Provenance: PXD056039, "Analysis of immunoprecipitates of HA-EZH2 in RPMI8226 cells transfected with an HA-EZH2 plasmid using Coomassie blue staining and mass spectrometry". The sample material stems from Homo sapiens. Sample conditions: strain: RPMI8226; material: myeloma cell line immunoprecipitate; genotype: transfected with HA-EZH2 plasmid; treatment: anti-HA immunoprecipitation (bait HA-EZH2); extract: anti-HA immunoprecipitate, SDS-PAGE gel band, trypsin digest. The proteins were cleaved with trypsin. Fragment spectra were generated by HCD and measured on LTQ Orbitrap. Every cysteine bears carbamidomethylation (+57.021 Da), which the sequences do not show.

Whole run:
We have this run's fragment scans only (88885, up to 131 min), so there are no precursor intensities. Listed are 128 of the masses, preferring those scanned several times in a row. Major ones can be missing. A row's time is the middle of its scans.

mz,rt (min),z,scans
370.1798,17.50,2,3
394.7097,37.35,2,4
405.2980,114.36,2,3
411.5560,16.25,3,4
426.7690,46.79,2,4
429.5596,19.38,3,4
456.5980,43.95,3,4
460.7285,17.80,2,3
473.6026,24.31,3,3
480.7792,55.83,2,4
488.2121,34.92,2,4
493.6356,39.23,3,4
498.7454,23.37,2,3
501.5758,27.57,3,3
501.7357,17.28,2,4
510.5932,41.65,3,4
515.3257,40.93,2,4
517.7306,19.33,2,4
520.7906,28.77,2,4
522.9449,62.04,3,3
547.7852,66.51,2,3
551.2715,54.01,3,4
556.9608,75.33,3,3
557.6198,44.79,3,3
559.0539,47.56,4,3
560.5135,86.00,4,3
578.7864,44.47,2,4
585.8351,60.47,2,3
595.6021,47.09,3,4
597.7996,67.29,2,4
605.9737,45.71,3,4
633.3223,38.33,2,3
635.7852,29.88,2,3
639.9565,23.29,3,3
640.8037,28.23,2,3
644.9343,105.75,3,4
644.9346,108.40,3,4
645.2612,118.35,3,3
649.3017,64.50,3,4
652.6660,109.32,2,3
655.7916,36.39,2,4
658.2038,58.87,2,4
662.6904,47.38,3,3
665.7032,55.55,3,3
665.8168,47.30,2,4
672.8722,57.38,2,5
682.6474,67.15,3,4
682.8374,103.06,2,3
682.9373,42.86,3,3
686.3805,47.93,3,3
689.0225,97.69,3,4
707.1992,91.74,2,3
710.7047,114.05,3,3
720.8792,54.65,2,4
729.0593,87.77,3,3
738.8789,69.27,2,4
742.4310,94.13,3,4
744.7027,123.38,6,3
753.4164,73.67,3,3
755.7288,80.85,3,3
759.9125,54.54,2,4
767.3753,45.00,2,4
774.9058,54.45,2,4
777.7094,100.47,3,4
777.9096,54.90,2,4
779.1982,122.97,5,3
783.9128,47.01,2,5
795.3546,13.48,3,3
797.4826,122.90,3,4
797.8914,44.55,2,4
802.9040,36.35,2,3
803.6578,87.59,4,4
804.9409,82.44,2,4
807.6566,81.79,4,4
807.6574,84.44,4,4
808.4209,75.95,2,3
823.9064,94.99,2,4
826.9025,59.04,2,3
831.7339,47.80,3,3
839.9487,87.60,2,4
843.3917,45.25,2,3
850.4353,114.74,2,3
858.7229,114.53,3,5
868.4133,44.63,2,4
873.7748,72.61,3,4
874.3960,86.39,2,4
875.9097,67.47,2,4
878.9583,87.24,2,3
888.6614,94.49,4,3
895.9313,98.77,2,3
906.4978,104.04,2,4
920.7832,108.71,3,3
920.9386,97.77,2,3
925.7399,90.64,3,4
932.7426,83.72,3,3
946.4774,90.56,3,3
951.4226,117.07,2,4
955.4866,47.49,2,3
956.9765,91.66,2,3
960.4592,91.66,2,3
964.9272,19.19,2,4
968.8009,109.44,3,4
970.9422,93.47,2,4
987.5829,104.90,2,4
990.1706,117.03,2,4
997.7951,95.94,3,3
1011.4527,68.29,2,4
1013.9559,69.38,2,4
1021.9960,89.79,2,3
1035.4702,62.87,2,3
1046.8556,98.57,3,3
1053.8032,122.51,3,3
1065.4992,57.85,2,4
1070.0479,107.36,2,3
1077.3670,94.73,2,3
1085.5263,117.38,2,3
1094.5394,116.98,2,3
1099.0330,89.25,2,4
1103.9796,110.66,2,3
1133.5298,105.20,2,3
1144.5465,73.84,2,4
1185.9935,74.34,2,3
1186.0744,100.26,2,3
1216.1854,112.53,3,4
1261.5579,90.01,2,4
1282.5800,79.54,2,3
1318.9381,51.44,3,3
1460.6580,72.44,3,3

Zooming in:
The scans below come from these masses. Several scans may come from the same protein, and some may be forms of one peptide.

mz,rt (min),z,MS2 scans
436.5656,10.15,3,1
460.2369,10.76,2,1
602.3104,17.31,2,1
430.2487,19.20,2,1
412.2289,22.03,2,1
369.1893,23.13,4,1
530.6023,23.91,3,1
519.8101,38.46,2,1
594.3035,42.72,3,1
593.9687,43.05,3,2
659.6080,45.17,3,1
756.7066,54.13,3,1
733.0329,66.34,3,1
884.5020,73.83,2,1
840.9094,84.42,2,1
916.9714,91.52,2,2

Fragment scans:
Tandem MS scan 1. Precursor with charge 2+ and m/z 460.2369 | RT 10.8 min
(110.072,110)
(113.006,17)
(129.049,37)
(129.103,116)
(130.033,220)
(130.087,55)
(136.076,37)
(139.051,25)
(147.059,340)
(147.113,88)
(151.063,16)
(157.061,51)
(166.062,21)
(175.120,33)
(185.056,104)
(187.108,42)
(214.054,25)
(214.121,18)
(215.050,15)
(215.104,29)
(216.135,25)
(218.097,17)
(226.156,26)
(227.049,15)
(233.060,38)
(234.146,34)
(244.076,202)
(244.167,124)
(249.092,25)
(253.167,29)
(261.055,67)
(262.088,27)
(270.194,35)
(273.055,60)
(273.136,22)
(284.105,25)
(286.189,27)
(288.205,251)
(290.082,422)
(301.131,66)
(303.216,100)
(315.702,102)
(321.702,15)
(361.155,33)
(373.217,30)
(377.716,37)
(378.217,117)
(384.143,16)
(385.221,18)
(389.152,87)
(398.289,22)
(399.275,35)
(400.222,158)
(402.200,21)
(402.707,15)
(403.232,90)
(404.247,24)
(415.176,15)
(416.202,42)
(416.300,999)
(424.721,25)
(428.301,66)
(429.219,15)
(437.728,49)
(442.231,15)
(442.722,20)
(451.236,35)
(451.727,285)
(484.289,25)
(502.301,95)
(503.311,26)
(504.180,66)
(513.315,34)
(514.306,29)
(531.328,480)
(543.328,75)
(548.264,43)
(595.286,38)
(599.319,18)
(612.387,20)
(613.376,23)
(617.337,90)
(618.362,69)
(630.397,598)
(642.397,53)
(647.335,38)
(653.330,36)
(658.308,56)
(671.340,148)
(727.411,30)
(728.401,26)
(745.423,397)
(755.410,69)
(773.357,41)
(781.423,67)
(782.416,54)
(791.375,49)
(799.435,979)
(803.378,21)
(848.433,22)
Assigned peaks: none made
Proposed peptide: unknown

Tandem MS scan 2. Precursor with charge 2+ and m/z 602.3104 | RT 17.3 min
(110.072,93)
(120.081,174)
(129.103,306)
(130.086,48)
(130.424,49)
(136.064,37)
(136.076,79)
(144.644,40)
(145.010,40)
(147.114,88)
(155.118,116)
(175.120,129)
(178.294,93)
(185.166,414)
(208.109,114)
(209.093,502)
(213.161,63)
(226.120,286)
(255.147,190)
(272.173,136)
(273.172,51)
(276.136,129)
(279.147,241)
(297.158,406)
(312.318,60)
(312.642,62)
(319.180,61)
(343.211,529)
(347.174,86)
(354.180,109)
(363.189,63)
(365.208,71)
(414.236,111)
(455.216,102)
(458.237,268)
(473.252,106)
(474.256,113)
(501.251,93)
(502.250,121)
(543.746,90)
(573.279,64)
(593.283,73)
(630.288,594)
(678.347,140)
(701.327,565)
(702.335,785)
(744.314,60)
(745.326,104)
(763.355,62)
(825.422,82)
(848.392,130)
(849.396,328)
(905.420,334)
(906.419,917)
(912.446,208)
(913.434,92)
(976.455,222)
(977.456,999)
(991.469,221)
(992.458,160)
Assigned peaks: y1 (175.120), y2 (272.173), y3 (343.211), y4 (458.237), y6 (630.288), y7 (701.327), y8 (848.392), y9 (905.420), y10 (976.455), y2-NH3 (255.147), int AGF (276.136), int AGFA (347.174), imm. F (120.081)
Proposed peptide: VKAGFAGDDAPR - 0.98

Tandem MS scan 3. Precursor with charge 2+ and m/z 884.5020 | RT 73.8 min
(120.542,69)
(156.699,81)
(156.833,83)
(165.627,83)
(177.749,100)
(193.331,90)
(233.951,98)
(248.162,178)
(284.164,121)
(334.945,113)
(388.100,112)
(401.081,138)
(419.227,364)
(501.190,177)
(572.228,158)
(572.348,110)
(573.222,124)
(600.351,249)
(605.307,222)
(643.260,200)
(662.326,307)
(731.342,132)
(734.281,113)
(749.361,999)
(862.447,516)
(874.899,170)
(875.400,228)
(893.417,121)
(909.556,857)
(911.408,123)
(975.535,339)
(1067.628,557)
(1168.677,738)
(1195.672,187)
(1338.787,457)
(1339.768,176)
Assigned peaks: y6 (600.351), y9 (909.556), y11 (1067.628), y14 (1338.787), b12 (1168.677), b3-H2O (284.164)
Proposed peptide: TSLQGLTGTPLVAGSPIR - 0.60; or other - 0.40

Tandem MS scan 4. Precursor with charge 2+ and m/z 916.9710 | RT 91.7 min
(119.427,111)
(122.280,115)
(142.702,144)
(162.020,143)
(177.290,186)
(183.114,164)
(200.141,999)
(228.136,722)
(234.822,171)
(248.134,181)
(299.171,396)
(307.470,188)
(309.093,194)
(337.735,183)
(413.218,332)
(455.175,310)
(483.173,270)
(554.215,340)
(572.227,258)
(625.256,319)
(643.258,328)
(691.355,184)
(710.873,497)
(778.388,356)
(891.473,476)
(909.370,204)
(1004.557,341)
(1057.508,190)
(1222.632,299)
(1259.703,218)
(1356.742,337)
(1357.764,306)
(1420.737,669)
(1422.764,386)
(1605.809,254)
Assigned peaks: y6 (691.355), y7 (778.388), y8 (891.473), y9 (1004.557), y11 (1222.632), y13 (1420.737), y13++ (710.873), y15 (1605.809), b2 (228.136), b3 (299.171), b4 (413.218), a2 (200.141)
Proposed peptide: NIANPTAM(ox)LLSASNMLR - 0.99

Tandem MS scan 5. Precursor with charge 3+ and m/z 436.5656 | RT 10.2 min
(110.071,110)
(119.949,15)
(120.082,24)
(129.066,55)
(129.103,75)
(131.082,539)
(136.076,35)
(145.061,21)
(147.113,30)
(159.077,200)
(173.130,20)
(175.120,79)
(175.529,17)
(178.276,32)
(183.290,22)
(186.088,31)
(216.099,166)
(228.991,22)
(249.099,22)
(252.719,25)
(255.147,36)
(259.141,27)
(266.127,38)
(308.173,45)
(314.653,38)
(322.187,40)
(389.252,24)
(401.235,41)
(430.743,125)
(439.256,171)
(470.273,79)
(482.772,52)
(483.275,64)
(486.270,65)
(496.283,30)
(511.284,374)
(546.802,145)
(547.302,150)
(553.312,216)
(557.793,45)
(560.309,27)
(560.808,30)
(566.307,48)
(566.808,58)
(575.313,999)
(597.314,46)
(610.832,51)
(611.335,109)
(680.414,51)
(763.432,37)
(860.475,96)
Assigned peaks: y1 (175.120), y5 (553.312), y8++ (439.256), y9++ (482.772), y10++ (511.284), y11++ (546.802), y12++ (575.313), y13++ (610.832), b2 (159.077), b3 (216.099), y2-NH3 (255.147), y7-NH3 (763.432), y8-NH3 (860.475), y8-NH3++ (430.743), y12-H2O++ (566.307), a2 (131.082), int AG (129.066), int GS (145.061), int GAG (186.088), y11++ M+1 (547.302), y12-H2O++ M+1 (566.808)
Proposed peptide: SAGAGSPARPPSPR - 0.99

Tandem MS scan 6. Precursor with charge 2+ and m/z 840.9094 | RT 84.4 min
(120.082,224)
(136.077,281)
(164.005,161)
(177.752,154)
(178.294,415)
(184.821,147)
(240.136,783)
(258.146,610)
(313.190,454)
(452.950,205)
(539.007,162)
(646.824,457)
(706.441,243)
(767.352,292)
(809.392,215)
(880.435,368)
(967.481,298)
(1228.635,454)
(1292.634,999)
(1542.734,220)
Assigned peaks: y6 (767.352), y7 (880.435), y11 (1292.634), y11++ (646.824), b3 (258.146), y11-CH4SO (1228.635), b3-H2O (240.136), imm. F (120.082)
Proposed peptide: LSGMPDLSLSFM(ox)NPR - 0.90

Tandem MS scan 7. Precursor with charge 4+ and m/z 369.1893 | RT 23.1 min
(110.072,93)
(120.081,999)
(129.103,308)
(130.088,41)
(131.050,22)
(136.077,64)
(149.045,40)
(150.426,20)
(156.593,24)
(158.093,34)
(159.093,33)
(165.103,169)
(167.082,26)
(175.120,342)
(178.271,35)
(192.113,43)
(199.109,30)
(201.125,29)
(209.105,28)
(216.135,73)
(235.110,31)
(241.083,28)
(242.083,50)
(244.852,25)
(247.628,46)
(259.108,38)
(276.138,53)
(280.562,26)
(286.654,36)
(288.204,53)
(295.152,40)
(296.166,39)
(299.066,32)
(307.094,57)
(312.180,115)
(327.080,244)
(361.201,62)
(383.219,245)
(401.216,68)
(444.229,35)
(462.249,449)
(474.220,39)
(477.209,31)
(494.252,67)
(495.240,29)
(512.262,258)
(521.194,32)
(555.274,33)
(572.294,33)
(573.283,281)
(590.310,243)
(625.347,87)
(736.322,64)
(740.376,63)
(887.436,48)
Assigned peaks: y1 (175.120), y2 (312.180), y2++ (156.593), y3 (383.219), y3++ (192.113), y4 (512.262), y5 (625.347), y6 (740.376), y7++ (444.229), b2 (201.125), y1-NH3 (158.093), y2-NH3 (295.152), y4-H2O (494.252), y4-NH3 (495.240), y4-H2O++ (247.628), int AH (209.105), int SK (216.135), int SKEE (474.220), int EEFD (521.194), imm. H (110.072), imm. F (120.081)
Proposed peptide: ISKEEFDLEAHR - 0.99

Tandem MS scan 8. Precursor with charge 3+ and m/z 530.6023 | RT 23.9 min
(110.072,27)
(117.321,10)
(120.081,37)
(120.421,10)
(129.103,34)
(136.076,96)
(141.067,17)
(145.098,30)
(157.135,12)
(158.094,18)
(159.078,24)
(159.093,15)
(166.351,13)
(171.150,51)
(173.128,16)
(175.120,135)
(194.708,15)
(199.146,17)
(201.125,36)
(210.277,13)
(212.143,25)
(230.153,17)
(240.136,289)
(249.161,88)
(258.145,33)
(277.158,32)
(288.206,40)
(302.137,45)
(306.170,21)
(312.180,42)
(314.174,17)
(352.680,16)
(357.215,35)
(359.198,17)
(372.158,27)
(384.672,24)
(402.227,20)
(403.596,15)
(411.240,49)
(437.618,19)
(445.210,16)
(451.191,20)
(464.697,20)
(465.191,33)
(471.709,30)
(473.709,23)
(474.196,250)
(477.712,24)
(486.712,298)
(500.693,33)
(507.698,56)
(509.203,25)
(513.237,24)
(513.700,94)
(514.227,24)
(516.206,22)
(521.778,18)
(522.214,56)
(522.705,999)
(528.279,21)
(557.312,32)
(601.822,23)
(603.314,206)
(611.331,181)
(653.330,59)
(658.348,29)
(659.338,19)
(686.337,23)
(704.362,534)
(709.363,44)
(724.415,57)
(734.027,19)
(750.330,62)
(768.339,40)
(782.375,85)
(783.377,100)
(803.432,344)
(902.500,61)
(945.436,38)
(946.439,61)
Assigned peaks: y1 (175.120), y2 (312.180), y5 (611.331), y5++ (306.170), y6 (724.415), y7++ (411.240), b7 (768.339), b7++ (384.672), y1-NH3 (158.094), y7-H2O++ (402.227), b7-H2O (750.330), imm. H (110.072)
Proposed peptide: M(ox)PLHEGSPLGELHR with an M+1 precursor - 0.70; or other - 0.30

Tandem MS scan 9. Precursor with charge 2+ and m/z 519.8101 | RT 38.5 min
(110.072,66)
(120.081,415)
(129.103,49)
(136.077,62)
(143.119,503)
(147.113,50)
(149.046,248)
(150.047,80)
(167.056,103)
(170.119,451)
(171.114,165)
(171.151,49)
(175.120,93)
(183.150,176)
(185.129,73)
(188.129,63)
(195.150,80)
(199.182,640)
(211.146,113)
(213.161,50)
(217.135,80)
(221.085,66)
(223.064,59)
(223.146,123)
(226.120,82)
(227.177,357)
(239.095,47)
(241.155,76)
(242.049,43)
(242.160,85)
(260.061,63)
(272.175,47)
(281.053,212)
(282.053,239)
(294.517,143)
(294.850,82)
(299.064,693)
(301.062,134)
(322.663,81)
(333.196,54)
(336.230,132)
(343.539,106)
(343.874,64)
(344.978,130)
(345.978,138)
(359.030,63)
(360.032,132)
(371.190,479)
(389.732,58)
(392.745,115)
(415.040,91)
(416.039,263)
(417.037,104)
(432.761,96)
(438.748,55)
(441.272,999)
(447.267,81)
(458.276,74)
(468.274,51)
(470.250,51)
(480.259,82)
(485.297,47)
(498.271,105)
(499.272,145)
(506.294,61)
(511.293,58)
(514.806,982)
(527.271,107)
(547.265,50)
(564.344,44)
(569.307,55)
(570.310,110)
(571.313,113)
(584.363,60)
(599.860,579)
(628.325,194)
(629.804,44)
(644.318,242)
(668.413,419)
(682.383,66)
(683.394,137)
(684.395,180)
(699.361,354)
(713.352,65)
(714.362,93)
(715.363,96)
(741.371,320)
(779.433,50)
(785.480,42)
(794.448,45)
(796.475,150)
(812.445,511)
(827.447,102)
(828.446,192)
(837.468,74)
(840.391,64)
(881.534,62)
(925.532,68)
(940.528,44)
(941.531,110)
Assigned peaks: y1 (147.113), y2 (333.196), y3 (470.250), y4 (527.271), y5 (628.325), y6 (699.361), y7 (812.445), y8 (925.532), b2 (227.177), y1-H2O (129.103), a2 (199.182), parent-NH3++ (511.293), imm. H (110.072)
Proposed peptide: LLLATGHWK - 0.99

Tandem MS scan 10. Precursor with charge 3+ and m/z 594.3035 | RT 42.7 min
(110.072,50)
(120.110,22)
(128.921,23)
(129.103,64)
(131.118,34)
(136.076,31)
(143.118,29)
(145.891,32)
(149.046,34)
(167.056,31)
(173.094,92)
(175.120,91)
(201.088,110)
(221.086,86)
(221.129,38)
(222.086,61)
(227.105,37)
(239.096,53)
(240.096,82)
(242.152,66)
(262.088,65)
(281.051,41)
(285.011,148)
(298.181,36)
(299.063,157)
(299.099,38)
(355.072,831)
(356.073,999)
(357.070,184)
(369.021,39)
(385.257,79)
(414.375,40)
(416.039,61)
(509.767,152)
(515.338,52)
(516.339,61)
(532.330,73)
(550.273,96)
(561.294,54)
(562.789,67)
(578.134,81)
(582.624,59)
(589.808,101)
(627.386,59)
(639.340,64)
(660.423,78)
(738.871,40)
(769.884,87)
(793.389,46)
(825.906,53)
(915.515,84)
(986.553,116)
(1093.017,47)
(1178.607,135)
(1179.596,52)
Assigned peaks: y1 (175.120), y3 (385.257), y4 (532.330), y5 (660.423), y9++ (561.294), y10 (1178.607), y10++ (589.808), y11++ (639.340), y13++ (769.884), b2 (242.152)
Proposed peptide: IQNM(ox)VGSCDVKFPIR with an M+1 precursor - 0.99

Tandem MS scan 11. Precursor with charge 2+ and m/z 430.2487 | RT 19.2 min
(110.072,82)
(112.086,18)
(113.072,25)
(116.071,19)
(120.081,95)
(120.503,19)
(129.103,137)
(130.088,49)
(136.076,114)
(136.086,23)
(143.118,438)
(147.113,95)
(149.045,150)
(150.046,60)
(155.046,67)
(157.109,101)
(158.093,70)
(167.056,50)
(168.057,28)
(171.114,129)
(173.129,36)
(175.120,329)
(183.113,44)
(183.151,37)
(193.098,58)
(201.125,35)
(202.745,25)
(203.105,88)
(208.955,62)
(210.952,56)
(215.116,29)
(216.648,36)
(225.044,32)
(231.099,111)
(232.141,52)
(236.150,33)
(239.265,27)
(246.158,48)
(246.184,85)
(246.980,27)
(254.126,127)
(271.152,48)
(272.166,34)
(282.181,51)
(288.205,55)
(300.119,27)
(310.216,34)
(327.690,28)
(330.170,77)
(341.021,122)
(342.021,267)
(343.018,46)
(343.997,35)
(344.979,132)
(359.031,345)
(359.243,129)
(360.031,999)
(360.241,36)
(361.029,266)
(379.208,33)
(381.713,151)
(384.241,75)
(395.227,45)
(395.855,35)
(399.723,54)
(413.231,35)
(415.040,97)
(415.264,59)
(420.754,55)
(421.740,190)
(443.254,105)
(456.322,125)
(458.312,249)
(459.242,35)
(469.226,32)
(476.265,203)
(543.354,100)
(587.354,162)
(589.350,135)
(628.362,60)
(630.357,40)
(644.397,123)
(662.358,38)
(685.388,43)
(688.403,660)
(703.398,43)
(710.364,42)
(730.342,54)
Assigned peaks: y1 (175.120), y2 (232.141), y3 (379.208), y4 (476.265), y5 (589.350), b2 (271.152), b3 (384.241), b5 (628.362), b6 (685.388), y1-H2O (157.109), y1-NH3 (158.093), y2-NH3 (215.116), y4-NH3 (459.242), b2-NH3 (254.126), parent-NH3++ (421.740), imm. R-NH3 (112.086), imm. F (120.081)
Proposed peptide: NRLPFGR - 0.99
Likely also present: AVTEVLAR, 2+, precursor 429.76. Ions: b2 (171.114), y2 (246.158), y3 (359.243), y4 (458.312), y5 (587.354), y6 (688.403)

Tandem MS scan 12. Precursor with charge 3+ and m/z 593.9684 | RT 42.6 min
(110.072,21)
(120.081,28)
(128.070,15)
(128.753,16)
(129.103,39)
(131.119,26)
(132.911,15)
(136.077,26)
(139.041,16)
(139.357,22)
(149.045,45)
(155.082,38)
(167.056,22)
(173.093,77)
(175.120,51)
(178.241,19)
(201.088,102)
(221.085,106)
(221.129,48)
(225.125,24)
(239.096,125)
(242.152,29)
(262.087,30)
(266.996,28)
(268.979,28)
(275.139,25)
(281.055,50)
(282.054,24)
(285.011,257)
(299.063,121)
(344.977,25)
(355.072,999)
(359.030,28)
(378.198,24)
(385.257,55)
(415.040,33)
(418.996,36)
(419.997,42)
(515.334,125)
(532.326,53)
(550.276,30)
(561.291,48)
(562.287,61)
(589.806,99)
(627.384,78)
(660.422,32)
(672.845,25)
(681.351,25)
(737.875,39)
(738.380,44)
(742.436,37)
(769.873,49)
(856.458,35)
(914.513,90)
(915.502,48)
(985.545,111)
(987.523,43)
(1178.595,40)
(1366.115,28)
Assigned peaks: y1 (175.120), y3 (385.257), y4 (532.326), y5 (660.422), y9++ (561.291), y10 (1178.595), y10++ (589.806), y13++ (769.873), b2 (242.152), y13-CH4SO++ (737.875), b2-NH3 (225.125), imm. F (120.081), y13-CH4SO++ M+1 (738.380)
Proposed peptide: IQNM(ox)VGSCDVKFPIR - 0.90

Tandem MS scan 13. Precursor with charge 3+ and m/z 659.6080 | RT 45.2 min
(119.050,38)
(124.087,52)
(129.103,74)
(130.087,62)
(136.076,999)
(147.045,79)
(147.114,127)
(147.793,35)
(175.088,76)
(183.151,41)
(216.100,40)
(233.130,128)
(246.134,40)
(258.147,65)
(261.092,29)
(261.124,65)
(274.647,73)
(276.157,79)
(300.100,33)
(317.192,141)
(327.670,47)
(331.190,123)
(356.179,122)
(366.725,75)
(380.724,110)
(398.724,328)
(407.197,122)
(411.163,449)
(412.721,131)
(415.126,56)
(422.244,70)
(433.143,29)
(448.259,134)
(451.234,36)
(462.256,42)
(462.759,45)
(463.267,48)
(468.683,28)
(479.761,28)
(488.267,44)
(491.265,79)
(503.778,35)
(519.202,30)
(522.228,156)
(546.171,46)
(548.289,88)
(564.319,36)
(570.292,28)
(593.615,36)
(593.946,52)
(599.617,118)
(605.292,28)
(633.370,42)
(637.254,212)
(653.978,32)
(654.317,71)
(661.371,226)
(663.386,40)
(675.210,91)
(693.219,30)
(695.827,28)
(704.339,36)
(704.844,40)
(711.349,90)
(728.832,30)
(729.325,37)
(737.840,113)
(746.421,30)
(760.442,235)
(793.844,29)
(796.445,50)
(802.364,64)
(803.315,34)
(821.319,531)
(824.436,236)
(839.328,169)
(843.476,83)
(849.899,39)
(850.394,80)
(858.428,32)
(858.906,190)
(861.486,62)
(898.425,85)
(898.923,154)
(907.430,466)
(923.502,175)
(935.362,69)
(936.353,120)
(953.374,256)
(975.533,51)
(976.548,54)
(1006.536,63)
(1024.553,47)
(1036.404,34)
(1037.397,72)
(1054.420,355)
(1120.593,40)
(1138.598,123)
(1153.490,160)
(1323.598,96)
Assigned peaks: y1 (147.114), y4 (422.244), y5 (491.265), y5++ (246.134), y6++ (327.670), y7 (711.349), y7++ (356.179), y8 (858.428), y1-H2O (129.103), y1-NH3 (130.087), imm. Y (136.076)
Proposed peptide: CACSNHEPYFGYS(-h2o)GAFK - 0.40; or other - 0.60

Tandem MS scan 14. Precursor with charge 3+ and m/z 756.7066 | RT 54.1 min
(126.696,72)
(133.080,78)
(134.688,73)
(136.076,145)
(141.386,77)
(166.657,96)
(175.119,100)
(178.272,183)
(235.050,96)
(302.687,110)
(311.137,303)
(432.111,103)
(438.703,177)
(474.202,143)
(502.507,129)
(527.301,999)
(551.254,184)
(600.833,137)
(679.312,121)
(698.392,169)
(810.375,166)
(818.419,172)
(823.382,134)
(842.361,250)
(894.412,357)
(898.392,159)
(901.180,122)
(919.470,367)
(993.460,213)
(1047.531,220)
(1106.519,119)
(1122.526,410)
Assigned peaks: y4 (527.301), y6 (818.419), y7 (919.470), y8 (1047.531), b5 (551.254), b6 (679.312), b8 (823.382), b9 (894.412), b10 (993.460), b11 (1122.526), b9-H2O++ (438.703), imm. Y (136.076)
Proposed peptide: HENAVQGSAVEVQTYQPPWK - 0.99

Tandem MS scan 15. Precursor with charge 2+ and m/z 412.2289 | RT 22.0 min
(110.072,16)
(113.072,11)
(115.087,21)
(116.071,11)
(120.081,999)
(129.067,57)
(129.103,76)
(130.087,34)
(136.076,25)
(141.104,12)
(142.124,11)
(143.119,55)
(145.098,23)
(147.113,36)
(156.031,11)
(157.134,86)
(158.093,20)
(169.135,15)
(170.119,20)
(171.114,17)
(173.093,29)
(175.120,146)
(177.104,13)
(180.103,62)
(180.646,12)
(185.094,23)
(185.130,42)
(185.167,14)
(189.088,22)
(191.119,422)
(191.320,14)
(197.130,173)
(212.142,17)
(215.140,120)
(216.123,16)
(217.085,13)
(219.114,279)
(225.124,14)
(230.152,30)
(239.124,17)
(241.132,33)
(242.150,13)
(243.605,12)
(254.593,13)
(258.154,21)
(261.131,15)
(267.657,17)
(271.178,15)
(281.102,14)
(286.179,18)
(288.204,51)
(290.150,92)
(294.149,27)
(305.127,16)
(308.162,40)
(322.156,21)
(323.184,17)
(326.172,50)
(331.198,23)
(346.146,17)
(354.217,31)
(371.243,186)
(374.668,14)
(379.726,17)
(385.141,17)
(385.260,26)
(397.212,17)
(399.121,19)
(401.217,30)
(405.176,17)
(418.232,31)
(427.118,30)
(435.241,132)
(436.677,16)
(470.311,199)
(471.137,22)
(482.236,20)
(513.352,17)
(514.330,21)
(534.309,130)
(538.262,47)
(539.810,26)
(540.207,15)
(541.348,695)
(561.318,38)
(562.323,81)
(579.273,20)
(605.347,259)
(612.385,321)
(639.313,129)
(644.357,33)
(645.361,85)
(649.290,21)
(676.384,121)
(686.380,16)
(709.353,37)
Assigned peaks: y1 (175.120), y2 (322.156), y3 (435.241), y4 (534.309), y4++ (267.657), y5 (605.347), y6 (676.384), b2 (219.114), b3 (290.150), y1-NH3 (158.093), y2-NH3 (305.127), y3-CH4SO (371.243), y4-CH4SO (470.311), y5-CH4SO (541.348), y6-CH4SO (612.385), a2 (191.119), int AV-CO (143.119), int AV (171.114), int AAV (242.150), int IM(ox) (261.131), imm. F (120.081)
Proposed peptide: FAAVIM(ox)R - 0.99

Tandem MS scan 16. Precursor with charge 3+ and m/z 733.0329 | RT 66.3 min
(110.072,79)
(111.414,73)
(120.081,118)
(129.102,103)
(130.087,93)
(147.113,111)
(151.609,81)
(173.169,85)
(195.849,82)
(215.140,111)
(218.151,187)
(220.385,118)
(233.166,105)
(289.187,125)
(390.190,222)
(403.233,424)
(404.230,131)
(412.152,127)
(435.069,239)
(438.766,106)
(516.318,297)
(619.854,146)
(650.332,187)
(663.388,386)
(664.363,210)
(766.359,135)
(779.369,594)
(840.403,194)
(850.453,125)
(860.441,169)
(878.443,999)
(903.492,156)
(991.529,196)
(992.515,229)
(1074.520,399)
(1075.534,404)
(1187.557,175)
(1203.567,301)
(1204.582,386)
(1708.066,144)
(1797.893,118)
Assigned peaks: y1 (147.113), y5 (650.332), y6 (779.369), y6++ (390.190), y7 (878.443), y8 (991.529), y14++ (860.441), y1-H2O (129.102), y1-NH3 (130.087), a2 (233.166), imm. F (120.081)
Proposed peptide: FITDNTVEERIVERAEM(ox)K with an M+1 precursor - 0.80; or FITDN(deam)TVEERIVERAEM(ox)K - 0.05; or other - 0.15
The extra dalton could be deamidation or an isotope peak.

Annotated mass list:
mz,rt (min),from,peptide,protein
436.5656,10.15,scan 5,SAGAGSPARPPSPR,LSM11
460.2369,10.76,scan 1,unknown,-
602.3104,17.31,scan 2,VKAGFAGDDAPR,ACTC1 (or a close relative)
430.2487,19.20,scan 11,NRLPFGR,TTL
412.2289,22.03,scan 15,FAAVIM(ox)R,TBP (or a close relative)
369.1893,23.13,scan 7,ISKEEFDLEAHR,TADA1
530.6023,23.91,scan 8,M(ox)PLHEGSPLGELHR with an M+1 precursor (uncertain),"LSM11, if the peptide is right"
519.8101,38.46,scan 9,LLLATGHWK,TTL
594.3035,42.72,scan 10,IQNM(ox)VGSCDVKFPIR with an M+1 precursor,TBP
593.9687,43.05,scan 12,IQNM(ox)VGSCDVKFPIR,TBP
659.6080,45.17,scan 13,CACSNHEPYFGYS(-h2o)GAFK (only a guess),"TF of Bos taurus, a contaminant, if the peptide is right"
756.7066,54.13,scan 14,HENAVQGSAVEVQTYQPPWK,ISL2
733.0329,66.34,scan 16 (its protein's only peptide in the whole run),FITDNTVEERIVERAEM(ox)K with an M+1 precursor (uncertain),SMARCA5 (rests on one peptide)
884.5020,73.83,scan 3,TSLQGLTGTPLVAGSPIR (uncertain),"ISL2, if the peptide is right"
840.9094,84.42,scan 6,LSGMPDLSLSFM(ox)NPR,AP3M1
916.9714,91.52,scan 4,NIANPTAM(ox)LLSASNMLR,IDH3B

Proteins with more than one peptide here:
- Scans 9 and 11: 2 peptides of Tubulin--tyrosine ligase (TTL, Q8NG68). These scans cover residues 20-28 and 45-51 of its 377 residues.
- Scans 10, 12 and 15: 2 peptides of TATA-box-binding protein (TBP, P20226). These scans cover residues 197-203 and 255-269 of its 339 residues. 1 of the peptides could also come from a close relative.